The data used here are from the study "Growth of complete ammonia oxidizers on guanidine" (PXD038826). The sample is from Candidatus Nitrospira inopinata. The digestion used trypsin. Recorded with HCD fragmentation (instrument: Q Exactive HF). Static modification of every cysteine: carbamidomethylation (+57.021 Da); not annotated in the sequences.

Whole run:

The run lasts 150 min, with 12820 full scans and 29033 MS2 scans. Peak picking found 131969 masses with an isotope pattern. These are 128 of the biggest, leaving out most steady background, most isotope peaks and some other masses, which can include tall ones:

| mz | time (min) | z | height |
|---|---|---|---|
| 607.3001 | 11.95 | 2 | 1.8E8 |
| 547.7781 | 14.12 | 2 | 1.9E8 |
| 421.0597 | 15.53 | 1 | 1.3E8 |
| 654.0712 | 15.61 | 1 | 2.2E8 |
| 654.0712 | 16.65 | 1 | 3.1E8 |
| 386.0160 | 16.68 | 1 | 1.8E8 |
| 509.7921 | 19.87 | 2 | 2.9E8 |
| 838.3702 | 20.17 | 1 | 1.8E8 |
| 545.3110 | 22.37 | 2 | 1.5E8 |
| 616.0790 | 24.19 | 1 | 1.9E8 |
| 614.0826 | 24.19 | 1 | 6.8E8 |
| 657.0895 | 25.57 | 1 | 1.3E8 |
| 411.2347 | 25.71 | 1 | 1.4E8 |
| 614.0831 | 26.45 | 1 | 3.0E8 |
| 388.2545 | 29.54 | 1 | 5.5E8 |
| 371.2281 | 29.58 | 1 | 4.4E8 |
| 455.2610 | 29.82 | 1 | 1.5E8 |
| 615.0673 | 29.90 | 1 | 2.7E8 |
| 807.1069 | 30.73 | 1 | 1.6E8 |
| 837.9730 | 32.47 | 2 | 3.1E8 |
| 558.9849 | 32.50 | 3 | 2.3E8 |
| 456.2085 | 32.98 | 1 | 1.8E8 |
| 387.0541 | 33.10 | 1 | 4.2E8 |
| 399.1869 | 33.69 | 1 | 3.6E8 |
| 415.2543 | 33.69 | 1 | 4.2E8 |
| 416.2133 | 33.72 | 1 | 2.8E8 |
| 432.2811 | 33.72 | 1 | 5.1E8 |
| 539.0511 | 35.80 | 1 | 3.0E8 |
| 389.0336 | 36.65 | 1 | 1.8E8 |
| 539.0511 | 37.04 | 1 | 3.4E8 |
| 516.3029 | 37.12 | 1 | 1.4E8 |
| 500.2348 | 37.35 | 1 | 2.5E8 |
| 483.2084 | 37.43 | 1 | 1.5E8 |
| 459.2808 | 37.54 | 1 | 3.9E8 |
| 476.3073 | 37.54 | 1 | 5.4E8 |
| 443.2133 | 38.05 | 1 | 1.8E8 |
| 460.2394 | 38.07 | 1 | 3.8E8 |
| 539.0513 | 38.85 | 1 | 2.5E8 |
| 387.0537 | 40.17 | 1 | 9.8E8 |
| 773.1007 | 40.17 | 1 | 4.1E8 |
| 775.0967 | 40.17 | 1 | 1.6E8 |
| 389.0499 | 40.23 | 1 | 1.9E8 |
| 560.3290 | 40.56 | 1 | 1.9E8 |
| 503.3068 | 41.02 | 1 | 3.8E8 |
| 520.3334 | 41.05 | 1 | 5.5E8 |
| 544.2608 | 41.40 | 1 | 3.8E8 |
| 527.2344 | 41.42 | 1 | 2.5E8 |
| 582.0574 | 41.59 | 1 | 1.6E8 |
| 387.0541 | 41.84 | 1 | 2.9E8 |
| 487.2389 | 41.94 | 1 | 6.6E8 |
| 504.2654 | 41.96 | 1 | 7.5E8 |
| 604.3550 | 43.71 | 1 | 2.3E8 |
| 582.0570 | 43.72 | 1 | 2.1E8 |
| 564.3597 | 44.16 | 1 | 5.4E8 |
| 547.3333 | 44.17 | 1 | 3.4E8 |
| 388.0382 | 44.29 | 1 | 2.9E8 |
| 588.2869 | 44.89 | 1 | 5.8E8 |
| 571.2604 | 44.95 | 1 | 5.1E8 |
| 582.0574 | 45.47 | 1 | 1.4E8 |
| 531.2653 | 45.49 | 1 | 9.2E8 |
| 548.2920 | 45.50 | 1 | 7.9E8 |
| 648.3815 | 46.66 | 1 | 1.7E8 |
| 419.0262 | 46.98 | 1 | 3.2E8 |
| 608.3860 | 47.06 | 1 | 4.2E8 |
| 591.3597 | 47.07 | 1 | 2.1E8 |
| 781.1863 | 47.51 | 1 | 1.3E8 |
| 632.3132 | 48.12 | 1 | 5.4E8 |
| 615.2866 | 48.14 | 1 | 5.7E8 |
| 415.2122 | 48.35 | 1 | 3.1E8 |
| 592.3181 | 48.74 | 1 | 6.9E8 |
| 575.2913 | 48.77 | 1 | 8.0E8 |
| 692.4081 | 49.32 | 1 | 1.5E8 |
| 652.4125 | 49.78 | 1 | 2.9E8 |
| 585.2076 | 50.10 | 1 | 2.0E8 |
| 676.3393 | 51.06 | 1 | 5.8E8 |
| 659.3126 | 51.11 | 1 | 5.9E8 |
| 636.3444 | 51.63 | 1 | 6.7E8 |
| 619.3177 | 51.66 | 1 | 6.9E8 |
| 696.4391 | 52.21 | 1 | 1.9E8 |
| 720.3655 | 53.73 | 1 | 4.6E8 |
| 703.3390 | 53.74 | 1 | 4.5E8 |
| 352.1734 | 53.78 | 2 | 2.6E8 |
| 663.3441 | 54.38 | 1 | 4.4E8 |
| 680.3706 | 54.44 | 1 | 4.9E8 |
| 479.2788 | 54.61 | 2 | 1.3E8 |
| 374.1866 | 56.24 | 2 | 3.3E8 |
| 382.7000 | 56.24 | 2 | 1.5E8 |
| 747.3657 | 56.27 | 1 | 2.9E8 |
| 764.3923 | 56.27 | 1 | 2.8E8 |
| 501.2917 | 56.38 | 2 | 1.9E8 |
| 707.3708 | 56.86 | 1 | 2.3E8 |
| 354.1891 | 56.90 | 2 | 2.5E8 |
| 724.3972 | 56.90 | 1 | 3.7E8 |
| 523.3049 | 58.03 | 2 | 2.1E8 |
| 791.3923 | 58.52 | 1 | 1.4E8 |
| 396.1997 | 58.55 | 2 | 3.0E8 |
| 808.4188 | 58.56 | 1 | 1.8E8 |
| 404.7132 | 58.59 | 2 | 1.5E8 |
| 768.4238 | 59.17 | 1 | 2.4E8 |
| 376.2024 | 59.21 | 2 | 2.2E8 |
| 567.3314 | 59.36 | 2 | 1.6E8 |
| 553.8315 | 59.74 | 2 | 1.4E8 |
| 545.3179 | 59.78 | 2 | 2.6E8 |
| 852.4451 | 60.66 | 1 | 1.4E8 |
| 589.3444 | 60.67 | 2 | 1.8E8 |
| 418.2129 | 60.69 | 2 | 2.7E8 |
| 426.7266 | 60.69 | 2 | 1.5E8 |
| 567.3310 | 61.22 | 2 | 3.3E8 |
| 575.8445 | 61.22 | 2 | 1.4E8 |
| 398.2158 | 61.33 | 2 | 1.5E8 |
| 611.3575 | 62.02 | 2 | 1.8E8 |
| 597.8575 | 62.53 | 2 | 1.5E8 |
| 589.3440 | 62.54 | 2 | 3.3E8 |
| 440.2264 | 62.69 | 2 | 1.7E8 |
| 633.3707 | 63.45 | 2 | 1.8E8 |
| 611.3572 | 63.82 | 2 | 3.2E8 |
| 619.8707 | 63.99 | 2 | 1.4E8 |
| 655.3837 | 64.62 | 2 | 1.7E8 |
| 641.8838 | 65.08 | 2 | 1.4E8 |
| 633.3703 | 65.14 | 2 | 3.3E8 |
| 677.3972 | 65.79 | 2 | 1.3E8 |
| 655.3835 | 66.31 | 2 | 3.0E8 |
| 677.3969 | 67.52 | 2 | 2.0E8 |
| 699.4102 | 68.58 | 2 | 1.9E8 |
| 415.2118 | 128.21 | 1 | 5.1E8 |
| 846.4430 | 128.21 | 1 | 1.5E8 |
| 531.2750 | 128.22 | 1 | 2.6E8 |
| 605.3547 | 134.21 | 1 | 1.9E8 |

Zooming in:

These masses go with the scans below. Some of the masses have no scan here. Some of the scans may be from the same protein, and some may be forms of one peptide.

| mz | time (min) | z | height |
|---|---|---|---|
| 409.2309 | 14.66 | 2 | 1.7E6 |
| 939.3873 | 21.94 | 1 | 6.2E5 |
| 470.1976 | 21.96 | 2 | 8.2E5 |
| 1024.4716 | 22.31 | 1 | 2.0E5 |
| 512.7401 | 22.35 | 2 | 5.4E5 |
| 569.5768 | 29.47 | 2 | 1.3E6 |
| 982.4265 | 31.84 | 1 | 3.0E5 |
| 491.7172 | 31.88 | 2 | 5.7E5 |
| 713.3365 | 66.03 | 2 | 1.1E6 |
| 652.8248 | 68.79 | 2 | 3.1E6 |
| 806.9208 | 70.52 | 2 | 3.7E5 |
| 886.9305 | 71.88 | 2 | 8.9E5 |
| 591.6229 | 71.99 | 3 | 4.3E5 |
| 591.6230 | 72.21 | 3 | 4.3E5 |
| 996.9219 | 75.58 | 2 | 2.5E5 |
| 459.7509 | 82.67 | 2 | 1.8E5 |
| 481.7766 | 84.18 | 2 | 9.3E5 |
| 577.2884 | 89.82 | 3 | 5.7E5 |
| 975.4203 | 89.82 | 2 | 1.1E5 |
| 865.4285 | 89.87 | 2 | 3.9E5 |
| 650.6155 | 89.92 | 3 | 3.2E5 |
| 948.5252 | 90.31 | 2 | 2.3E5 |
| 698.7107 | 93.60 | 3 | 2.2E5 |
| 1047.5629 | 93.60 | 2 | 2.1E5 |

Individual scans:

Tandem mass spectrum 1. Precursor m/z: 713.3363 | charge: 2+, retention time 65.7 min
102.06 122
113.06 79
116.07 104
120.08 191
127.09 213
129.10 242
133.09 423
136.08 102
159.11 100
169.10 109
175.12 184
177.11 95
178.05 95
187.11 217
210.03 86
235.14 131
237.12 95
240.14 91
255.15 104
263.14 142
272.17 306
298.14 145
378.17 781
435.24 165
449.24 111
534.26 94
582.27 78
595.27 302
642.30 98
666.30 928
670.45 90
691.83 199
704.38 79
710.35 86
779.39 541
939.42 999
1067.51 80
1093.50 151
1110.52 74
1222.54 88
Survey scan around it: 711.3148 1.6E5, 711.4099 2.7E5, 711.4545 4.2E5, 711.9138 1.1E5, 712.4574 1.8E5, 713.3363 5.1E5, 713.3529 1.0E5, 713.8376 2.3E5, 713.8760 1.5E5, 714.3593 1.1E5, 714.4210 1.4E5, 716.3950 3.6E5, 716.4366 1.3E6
Proposed peptide: VSEK[Carbamyl]CIACYPR
Probability correct: 0.70
Also possible: [Carbamyl]-VSEKCIACYPR, 0.20
Protein: Nitrate oxidoreductase, beta subunit (nxrB, A0A0S4KR75, Candidatus Nitrospira)
Peak identities, taking the likeliest candidate:
* 102.06 = Imm-E
* 136.08 = Imm-Y
* 159.11 = a2
* 169.10 = b2-H2O
* 175.12 = y1
* 187.11 = b2
* 255.15 = y2-NH3
* 272.17 = y2
* 298.14 = b3-H2O
* 435.24 = y3
* 595.27 = y4
* 666.30 = y5
* 779.39 = y6
* 939.42 = y7
* 1093.50 = y8-NH3
* 1110.52 = y8
* 1222.54 = y9-NH3

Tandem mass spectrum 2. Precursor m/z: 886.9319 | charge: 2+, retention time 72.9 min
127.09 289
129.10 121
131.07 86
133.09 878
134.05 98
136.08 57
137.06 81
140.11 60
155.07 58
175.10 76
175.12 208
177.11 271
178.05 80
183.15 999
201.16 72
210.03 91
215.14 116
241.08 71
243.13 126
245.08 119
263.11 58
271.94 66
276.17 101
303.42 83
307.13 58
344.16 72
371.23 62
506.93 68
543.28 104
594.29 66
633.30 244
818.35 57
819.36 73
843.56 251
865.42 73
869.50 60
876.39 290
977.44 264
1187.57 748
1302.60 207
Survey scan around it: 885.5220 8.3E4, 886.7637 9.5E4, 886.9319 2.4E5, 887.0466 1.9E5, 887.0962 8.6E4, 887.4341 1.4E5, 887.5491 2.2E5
Proposed peptide: IEGK[Carbamyl]DPLTGGEPMETR
Probability correct: 0.90
Protein: Nitrate oxidoreductase, beta subunit (nxrB, A0A0S4KR75, Candidatus Nitrospira)
Peak identities:
* 175.12 = y1
* 215.14 = a2
* 243.13 = b2
* 276.17 = y2
* 344.16 = internal GK[Carbamyl]D
* 594.29 = y11^2+
* 633.30 = y5
* 819.36 = y7
* 876.39 = y8
* 977.44 = y9
* 1187.57 = y11
* 1302.60 = y12

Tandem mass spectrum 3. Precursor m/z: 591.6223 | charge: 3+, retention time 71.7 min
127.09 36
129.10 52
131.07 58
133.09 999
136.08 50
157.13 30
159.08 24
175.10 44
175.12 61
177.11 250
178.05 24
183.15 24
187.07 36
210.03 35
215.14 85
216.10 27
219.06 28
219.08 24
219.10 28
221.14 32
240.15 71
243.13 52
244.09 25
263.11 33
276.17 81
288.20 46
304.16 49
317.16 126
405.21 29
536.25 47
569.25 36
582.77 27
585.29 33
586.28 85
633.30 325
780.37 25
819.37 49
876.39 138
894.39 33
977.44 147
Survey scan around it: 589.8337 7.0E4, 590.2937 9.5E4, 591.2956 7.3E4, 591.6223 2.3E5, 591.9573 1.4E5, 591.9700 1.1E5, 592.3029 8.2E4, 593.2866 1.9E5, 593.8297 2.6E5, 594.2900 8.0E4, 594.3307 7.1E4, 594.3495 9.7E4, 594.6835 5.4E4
The same neutral mass as scan 2, in a different charge state. Recurring here: that scan's b2, y1, y2, y5, y7, y8 and y9.
Proposed peptide: IEGK[Carbamyl]DPLTGGEPMETR
Probability correct: 0.85
Protein: Nitrate oxidoreductase, beta subunit (nxrB, A0A0S4KR75, Candidatus Nitrospira)
Peak identities:
* 175.12 = y1
* 215.14 = a2
* 216.10 = internal TGG
* 243.13 = b2
* 244.09 = internal GGE
* 276.17 = y2
* 317.16 = y5^2+
* 405.21 = y3
* 536.25 = y4
* 569.25 = b5-NH3
* 585.29 = y11-H2O^2+
* 586.28 = b5
* 633.30 = y5
* 819.37 = y7
* 876.39 = y8
* 977.44 = y9

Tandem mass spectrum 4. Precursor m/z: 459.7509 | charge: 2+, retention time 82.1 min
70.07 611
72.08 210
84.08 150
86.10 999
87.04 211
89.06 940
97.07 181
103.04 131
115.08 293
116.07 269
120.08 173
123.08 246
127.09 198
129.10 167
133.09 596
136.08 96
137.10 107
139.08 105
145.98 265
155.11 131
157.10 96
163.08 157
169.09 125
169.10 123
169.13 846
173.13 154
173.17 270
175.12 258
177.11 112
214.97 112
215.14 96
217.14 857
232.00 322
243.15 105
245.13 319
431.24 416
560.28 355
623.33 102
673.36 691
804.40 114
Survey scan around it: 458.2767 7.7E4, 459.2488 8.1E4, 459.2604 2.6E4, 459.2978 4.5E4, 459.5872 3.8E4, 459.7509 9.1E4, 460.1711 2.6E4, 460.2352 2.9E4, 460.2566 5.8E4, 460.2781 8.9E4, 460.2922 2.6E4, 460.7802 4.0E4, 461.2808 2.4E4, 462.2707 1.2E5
Proposed peptide: LMLEAANR with an M+1 precursor
Probability correct: 0.99
Protein: Putative Ubiquinone/menaquinone biosynthesis methyltransferase UbiE (NITINOP_1526, A0A0S4KR78, Candidatus Nitrospira)
Peak identities:
* 86.10 = Imm-L/I
* 175.12 = y1
* 217.14 = a2
* 245.13 = b2
* 431.24 = y4
* 560.28 = y5
* 673.36 = y6
* 804.40 = y7

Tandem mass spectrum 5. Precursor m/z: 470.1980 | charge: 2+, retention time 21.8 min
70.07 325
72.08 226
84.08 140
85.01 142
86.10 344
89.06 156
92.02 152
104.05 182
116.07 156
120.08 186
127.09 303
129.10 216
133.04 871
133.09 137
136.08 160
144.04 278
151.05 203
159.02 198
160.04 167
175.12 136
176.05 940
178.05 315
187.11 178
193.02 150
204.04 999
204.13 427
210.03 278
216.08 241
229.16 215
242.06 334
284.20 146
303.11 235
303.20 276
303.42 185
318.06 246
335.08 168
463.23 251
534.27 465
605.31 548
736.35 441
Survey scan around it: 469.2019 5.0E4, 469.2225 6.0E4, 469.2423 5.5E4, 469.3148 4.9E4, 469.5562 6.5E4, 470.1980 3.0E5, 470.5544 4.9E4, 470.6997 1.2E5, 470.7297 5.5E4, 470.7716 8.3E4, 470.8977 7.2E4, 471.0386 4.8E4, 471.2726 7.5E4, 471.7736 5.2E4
Proposed peptide: [Carbamyl]-CMAACVGK
Probability correct: 0.90
Protein: Nitrate oxidoreductase, beta subunit (nxrB, A0A0S4KR75, Candidatus Nitrospira)
Peak identities:
* 72.08 = Imm-V
* 84.08 = Imm-K-NH3
* 104.05 = Imm-M
* 129.10 = y1-H2O
* 133.04 = Imm-C(cam)
* 176.05 = a1
* 187.11 = y2-NH3
* 204.04 = b1
* 204.13 = y2
* 303.11 = internal AAC
* 303.20 = y3
* 335.08 = b2
* 463.23 = y4
* 534.27 = y5
* 605.31 = y6
* 736.35 = y7

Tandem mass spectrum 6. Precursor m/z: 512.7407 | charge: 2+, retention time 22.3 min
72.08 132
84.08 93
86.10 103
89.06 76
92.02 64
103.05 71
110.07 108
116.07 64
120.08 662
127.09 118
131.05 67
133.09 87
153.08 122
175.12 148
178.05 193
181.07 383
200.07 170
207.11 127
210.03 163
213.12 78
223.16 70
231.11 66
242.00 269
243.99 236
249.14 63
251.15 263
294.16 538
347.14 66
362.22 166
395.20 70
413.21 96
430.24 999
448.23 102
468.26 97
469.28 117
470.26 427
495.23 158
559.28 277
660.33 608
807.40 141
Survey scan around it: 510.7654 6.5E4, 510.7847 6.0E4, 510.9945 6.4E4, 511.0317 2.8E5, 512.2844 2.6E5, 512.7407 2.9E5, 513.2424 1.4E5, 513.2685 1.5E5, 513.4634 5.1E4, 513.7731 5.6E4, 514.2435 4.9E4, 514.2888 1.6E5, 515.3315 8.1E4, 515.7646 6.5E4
Proposed peptide: [Carbamyl]-SSFTEPASR
Probability correct: 0.85
Protein: Putative RND-type efflux transporter, transmembrane pump (NITINOP_0714, A0A0S4KQR6, Candidatus Nitrospira)
Peak identities:
* 103.05 = a1
* 120.08 = Imm-F
* 131.05 = b1
* 175.12 = y1
* 200.07 = b2-H2O
* 207.11 = y4-NH3^2+
* 347.14 = b3-H2O
* 395.20 = y7-H2O^2+
* 413.21 = y4-NH3
* 430.24 = y4
* 559.28 = y5
* 660.33 = y6
* 807.40 = y7

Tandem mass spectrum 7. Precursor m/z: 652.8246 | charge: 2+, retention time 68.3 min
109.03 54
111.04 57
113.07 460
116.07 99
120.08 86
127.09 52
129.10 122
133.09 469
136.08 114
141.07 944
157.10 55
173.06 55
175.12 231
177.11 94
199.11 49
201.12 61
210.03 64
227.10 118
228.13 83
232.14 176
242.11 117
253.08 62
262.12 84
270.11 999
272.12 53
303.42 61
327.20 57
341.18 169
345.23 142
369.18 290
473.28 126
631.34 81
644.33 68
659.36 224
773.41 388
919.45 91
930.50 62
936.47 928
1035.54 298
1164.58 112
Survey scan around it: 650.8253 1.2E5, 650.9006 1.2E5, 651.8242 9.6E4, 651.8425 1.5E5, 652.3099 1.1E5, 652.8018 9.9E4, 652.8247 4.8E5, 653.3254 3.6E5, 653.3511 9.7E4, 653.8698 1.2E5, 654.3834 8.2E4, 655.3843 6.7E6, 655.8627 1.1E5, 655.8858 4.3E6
Proposed peptide: [Carbamyl]-PEVYNWQLGR
Probability correct: 0.80
Protein: Nitrate oxidoreductase, beta subunit (nxrB, A0A0S4KR75, Candidatus Nitrospira), if the peptide is right
Peak identities:
* 113.07 = a1
* 136.08 = Imm-Y
* 141.07 = b1
* 175.12 = y1
* 232.14 = y2
* 242.11 = a2
* 270.11 = b2
* 341.18 = a3
* 345.23 = y3
* 369.18 = b3
* 473.28 = y4
* 659.36 = y5
* 773.41 = y6
* 919.45 = y7-NH3
* 936.47 = y7
* 1035.54 = y8
* 1164.58 = y9

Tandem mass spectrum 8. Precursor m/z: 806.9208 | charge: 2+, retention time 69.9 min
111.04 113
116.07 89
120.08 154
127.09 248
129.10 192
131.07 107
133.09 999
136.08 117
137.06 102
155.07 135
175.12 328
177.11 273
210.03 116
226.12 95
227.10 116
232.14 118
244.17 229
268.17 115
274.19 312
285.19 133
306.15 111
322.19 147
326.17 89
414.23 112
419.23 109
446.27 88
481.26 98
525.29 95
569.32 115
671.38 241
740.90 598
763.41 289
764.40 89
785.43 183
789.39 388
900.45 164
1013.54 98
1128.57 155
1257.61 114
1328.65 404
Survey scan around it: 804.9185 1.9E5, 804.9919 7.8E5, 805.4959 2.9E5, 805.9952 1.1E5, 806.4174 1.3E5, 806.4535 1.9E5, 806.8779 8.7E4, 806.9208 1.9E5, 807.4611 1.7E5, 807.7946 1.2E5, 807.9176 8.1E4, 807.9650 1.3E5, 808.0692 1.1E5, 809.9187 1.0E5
Proposed peptide: LK[Carbamyl]AEDLDNPQTLGR
Probability correct: 0.60
Also possible: [Carbamyl]-LKAEDLDNPQTLGR, 0.25
Protein: Pyrophosphate--fructose 6-phosphate 1-phosphotransferase (pfkA, A0A0S4KQS3, Candidatus Nitrospira)
Peak identities, taking the likeliest candidate:
* 175.12 = y1
* 232.14 = y2
* 268.17 = b2-NH3
* 285.19 = b2
* 446.27 = y4
* 671.38 = y6
* 785.43 = y7
* 900.45 = y8
* 1013.54 = y9
* 1128.57 = y10
* 1257.61 = y11
* 1328.65 = y12

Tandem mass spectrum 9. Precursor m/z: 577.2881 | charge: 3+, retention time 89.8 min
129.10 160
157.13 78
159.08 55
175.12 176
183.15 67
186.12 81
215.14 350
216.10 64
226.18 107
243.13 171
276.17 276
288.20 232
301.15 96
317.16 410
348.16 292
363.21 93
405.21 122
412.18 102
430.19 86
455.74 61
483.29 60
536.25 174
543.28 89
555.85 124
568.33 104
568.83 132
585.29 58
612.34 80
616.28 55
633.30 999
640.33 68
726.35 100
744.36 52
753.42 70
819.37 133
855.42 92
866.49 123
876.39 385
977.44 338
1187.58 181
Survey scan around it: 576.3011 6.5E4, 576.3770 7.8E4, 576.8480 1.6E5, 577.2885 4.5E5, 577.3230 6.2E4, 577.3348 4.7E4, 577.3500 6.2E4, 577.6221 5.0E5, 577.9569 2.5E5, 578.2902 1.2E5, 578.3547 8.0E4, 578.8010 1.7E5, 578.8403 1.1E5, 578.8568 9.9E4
Relative to scan 3, the neutral mass is about 43.00 Da lighter. Shared peaks include that scan's y2, y3, y4, y5, y5^2+, y7, y8 and y9. Moved by the same mass: that scan's b5 to 543.28.
Proposed peptide: IEGKDPLTGGEPMETR
Probability correct: 0.99
Protein: Nitrate oxidoreductase, beta subunit (nxrB, A0A0S4KR75, Candidatus Nitrospira)
Peak identities:
* 159.08 = internal TG
* 175.12 = y1
* 186.12 = internal GK
* 215.14 = a2
* 216.10 = internal TGG
* 243.13 = b2
* 276.17 = y2
* 301.15 = internal GKD
* 317.16 = y5^2+
* 405.21 = y3
* 430.19 = internal EGKD
* 536.25 = y4
* 543.28 = b5
* 585.29 = y11-H2O^2+
* 612.34 = a6
* 616.28 = y5-NH3
* 633.30 = y5
* 640.33 = b6
* 744.36 = y14^2+
* 753.42 = b7
* 819.37 = y7
* 876.39 = y8
* 977.44 = y9
* 1187.58 = y11

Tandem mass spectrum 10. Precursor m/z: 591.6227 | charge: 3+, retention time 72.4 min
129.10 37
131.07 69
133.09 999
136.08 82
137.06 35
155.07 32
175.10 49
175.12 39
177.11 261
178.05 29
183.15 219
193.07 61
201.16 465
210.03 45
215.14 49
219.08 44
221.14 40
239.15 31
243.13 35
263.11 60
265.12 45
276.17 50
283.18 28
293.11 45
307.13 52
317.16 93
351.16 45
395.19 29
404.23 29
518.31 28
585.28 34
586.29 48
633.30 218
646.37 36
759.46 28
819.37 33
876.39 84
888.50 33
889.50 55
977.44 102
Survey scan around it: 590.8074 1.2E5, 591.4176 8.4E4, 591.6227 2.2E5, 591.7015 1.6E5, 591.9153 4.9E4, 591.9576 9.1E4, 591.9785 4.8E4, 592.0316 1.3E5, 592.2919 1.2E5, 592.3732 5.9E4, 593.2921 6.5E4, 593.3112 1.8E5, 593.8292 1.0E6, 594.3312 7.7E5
Proposed peptide: IEGK[Carbamyl]DPLTGGEPMETR
Probability correct: 0.30
Also possible: [Carbamyl]-IEGKDPLTGGEPMETR, 0.05
Protein: Nitrate oxidoreductase, beta subunit (nxrB, A0A0S4KR75, Candidatus Nitrospira), if the peptide is right
Peak identities, taking the likeliest candidate:
* 175.12 = y1
* 215.14 = a2
* 243.13 = b2
* 276.17 = y2
* 317.16 = y5^2+
* 585.28 = y11-H2O^2+
* 586.29 = b5
* 633.30 = y5
* 819.37 = y7
* 876.39 = y8
* 977.44 = y9

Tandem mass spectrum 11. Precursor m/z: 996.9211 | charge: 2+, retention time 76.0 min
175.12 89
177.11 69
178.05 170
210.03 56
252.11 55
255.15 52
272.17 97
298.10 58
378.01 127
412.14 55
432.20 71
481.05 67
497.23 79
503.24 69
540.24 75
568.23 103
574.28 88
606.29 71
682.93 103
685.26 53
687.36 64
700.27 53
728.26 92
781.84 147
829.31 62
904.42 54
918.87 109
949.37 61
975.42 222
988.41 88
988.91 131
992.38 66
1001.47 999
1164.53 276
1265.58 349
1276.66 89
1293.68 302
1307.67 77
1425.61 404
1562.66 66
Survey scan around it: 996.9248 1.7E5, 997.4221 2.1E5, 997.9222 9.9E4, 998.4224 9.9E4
Proposed peptide: [Carbamyl]-ICNHCTYPGCLAACPR
Probability correct: 0.90
Protein: Nitrate oxidoreductase, beta subunit (nxrB, A0A0S4KR75, Candidatus Nitrospira)
Peak identities:
* 175.12 = y1
* 252.11 = internal NH
* 255.15 = y2-NH3
* 272.17 = y2
* 298.10 = internal HC
* 412.14 = internal CNH
* 432.20 = y3
* 503.24 = y4
* 540.24 = a4
* 568.23 = b4
* 574.28 = y5
* 687.36 = y6
* 700.27 = a5
* 728.26 = b5
* 781.84 = y13^2+
* 829.31 = b6
* 904.42 = y8
* 918.87 = y15^2+
* 988.41 = precursor-NH3^2+
* 988.91 = precursor-NH3^2+ M+1
* 992.38 = b7
* 1001.47 = y9
* 1164.53 = y10
* 1265.58 = y11
* 1425.61 = y12
* 1562.66 = y13

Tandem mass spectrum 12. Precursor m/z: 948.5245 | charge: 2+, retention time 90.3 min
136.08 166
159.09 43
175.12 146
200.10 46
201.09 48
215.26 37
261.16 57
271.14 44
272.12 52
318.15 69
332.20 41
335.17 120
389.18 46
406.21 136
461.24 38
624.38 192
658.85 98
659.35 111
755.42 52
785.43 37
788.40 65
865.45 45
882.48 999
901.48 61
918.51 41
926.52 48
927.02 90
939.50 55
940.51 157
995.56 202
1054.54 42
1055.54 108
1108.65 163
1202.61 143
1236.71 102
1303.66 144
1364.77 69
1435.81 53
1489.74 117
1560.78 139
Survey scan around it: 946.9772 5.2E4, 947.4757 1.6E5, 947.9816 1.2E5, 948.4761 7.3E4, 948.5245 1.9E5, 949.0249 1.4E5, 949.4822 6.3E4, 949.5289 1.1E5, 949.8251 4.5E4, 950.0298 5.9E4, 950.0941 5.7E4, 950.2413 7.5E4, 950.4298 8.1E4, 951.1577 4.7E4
Proposed peptide: LFAEAQQLIPGGVNSPVR
Probability correct: 0.99
Protein: Glutamate-1-semialdehyde 2,1-aminomutase (hemL, A0A0S4KPV0, Candidatus Nitrospira)
Peak identities:
* 175.12 = y1
* 200.10 = internal AQ
* 201.09 = internal AE
* 261.16 = b2
* 271.14 = internal GVN
* 272.12 = internal AEA
* 332.20 = b3
* 461.24 = b4
* 785.43 = y8
* 788.40 = b7
* 865.45 = y9-NH3
* 882.48 = y9
* 901.48 = b8
* 995.56 = y10
* 1108.65 = y11
* 1236.71 = y12
* 1364.77 = y13
* 1435.81 = y14

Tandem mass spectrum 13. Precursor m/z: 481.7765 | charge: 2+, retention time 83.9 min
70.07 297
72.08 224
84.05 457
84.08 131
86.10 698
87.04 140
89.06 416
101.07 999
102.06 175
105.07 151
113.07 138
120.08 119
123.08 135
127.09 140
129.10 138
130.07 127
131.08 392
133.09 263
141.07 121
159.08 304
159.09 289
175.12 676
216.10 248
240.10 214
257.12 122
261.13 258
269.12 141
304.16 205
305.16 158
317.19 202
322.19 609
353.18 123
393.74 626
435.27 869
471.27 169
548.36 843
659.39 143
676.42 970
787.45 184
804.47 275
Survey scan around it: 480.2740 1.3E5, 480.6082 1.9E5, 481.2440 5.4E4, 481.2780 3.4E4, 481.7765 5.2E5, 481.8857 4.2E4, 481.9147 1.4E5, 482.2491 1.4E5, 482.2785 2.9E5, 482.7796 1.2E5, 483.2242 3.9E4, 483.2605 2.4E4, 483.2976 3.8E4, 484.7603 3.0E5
Proposed peptide: ASQQIIFR
Probability correct: 0.99
Protein: Nitrate oxidoreductase, beta subunit (nxrB, A0A0S4KR75, Candidatus Nitrospira)
Peak identities:
* 84.05 = Imm-Q-NH3
* 86.10 = Imm-L/I
* 101.07 = Imm-Q
* 120.08 = Imm-F
* 131.08 = a2
* 141.07 = b2-H2O
* 159.08 = b2
* 175.12 = y1
* 216.10 = internal SQ
* 257.12 = internal QQ
* 269.12 = b3-H2O
* 305.16 = y2-NH3
* 322.19 = y2
* 435.27 = y3
* 548.36 = y4
* 659.39 = y5-NH3
* 676.42 = y5
* 787.45 = y6-NH3
* 804.47 = y6

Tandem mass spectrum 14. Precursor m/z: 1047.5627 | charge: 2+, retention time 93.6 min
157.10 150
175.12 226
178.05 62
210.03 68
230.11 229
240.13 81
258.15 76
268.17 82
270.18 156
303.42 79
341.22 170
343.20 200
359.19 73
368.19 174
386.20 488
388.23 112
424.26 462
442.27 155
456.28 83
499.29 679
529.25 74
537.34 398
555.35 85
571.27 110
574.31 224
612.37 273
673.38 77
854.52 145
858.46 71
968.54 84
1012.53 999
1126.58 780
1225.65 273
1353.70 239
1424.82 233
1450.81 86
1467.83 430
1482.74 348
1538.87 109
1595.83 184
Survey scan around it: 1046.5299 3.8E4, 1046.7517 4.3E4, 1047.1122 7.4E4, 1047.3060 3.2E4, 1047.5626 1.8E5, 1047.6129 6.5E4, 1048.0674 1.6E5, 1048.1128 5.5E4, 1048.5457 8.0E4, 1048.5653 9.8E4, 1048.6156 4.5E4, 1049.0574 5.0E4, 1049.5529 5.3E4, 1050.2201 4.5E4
Proposed peptide: [Carbamyl]-ITQLIEQVNPGGQVWNVR
Probability correct: 0.90
Protein: Nitrate oxidoreductase, beta subunit (nxrB, A0A0S4KR75, Candidatus Nitrospira)
Peak identities:
* 157.10 = b1
* 175.12 = y1
* 230.11 = internal TQ
* 240.13 = b2-H2O
* 258.15 = b2
* 343.20 = internal TQL
* 368.19 = b3-H2O
* 386.20 = b3
* 388.23 = y3
* 456.28 = internal TQLI
* 499.29 = b4
* 574.31 = y4
* 612.37 = b5
* 673.38 = y5
* 858.46 = y7
* 968.54 = b8
* 1012.53 = y9
* 1126.58 = y10
* 1225.65 = y11
* 1353.70 = y12
* 1482.74 = y13
* 1595.83 = y14

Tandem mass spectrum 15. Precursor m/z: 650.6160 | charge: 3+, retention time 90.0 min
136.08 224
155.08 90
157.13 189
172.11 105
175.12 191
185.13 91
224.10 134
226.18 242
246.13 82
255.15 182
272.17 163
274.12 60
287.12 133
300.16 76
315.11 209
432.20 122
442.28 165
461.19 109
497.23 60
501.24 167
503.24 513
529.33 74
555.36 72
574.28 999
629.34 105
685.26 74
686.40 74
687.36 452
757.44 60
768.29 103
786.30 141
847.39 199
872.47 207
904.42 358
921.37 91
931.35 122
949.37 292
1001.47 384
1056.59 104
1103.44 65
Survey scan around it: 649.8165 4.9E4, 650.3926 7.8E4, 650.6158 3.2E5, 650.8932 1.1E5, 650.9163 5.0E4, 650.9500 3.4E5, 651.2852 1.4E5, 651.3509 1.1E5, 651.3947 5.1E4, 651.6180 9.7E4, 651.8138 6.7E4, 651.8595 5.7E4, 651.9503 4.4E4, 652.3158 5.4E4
Relative to scan 11, this peptide measures about 43.00 Da lighter. The peaks in common include that scan's y1, y2, y3, y4, y5, y6, y8 and y9. Shifted by that mass: scan 11's b5 to 685.26, b6 to 786.30, b7 to 949.37.
Proposed peptide: ICNHCTYPGCLAACPR
Probability correct: 0.99
Protein: Nitrate oxidoreductase, beta subunit (nxrB, A0A0S4KR75, Candidatus Nitrospira)
Peak identities:
* 136.08 = Imm-Y
* 155.08 = internal PG
* 157.13 = internal LA-CO
* 175.12 = y1
* 185.13 = internal LA
* 246.13 = a2
* 255.15 = y2-NH3
* 272.17 = y2
* 274.12 = b2
* 315.11 = internal PGC
* 432.20 = y3
* 501.24 = y9^2+
* 503.24 = y4
* 574.28 = y5
* 685.26 = b5
* 687.36 = y6
* 768.29 = b6-H2O
* 786.30 = b6
* 847.39 = y7
* 904.42 = y8
* 921.37 = a7
* 931.35 = b7-H2O
* 949.37 = b7
* 1001.47 = y9
* 1103.44 = b9

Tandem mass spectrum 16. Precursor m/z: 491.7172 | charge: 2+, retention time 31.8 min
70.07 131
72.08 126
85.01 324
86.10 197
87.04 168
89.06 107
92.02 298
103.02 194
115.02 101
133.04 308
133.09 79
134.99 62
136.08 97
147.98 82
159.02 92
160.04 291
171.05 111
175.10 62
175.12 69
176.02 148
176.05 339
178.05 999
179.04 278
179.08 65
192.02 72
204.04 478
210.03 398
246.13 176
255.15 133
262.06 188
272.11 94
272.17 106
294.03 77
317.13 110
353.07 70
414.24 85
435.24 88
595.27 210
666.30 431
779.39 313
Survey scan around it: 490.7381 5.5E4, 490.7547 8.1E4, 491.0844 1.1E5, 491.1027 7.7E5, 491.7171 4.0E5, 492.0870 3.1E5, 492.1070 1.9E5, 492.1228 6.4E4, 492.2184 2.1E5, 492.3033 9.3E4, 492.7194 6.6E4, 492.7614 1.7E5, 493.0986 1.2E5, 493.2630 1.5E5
Proposed peptide: [Carbamyl]-CIACYPR
Probability correct: 0.90
Protein: Nitrate oxidoreductase, beta subunit (nxrB, A0A0S4KR75, Candidatus Nitrospira)
Peak identities:
* 70.07 = Imm-P
* 86.10 = Imm-L/I
* 133.04 = Imm-C(cam)
* 136.08 = Imm-Y
* 175.12 = y1
* 176.05 = a1
* 204.04 = b1
* 255.15 = y2-NH3
* 272.17 = y2
* 317.13 = b2
* 435.24 = y3
* 595.27 = y4
* 666.30 = y5
* 779.39 = y6

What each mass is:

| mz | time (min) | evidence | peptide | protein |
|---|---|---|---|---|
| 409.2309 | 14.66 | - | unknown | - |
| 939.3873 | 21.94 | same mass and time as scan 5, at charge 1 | [Carbamyl]-CMAACVGK | nxrB |
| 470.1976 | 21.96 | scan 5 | [Carbamyl]-CMAACVGK | nxrB |
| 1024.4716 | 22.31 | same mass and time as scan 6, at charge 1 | [Carbamyl]-SSFTEPASR | Putative RND-type efflux transporter, transmembrane pump (A0A0S4KQR6) |
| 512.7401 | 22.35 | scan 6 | [Carbamyl]-SSFTEPASR | Putative RND-type efflux transporter, transmembrane pump (A0A0S4KQR6) |
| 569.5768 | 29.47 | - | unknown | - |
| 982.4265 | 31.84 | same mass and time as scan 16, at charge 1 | [Carbamyl]-CIACYPR | nxrB |
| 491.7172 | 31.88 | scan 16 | [Carbamyl]-CIACYPR | nxrB |
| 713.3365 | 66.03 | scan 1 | VSEK[Carbamyl]CIACYPR (site uncertain) | nxrB |
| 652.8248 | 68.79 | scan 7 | [Carbamyl]-PEVYNWQLGR (uncertain) | nxrB, if the peptide is right |
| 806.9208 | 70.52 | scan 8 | LK[Carbamyl]AEDLDNPQTLGR (site uncertain) | pfkA |
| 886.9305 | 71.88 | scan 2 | IEGK[Carbamyl]DPLTGGEPMETR | nxrB |
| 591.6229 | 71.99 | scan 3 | IEGK[Carbamyl]DPLTGGEPMETR | nxrB |
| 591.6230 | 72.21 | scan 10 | IEGK[Carbamyl]DPLTGGEPMETR (only a guess) | nxrB, if the peptide is right |
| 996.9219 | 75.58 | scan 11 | [Carbamyl]-ICNHCTYPGCLAACPR | nxrB |
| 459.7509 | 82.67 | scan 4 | LMLEAANR with an M+1 precursor | Putative Ubiquinone/menaquinone biosynthesis methyltransferase UbiE (A0A0S4KR78) |
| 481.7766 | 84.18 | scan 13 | ASQQIIFR | nxrB |
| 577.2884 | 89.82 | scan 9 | IEGKDPLTGGEPMETR | nxrB |
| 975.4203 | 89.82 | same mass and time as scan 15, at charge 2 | ICNHCTYPGCLAACPR | nxrB |
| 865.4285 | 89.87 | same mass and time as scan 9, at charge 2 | IEGKDPLTGGEPMETR | nxrB |
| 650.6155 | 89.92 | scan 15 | ICNHCTYPGCLAACPR | nxrB |
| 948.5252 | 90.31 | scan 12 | LFAEAQQLIPGGVNSPVR | hemL |
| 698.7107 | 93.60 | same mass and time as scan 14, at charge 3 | [Carbamyl]-ITQLIEQVNPGGQVWNVR | nxrB |
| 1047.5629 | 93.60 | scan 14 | [Carbamyl]-ITQLIEQVNPGGQVWNVR | nxrB |

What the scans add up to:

- Scans 1, 2, 3, 5, 9, 11, 13, 14, 15 and 16: 7 peptides of Nitrate oxidoreductase, beta subunit (nxrB, A0A0S4KR75, Candidatus Nitrospira). These scans cover residues 79-96, 185-200, 242-276 and 366-373 of its 429 residues. Scans 7 and 10 may belong here too.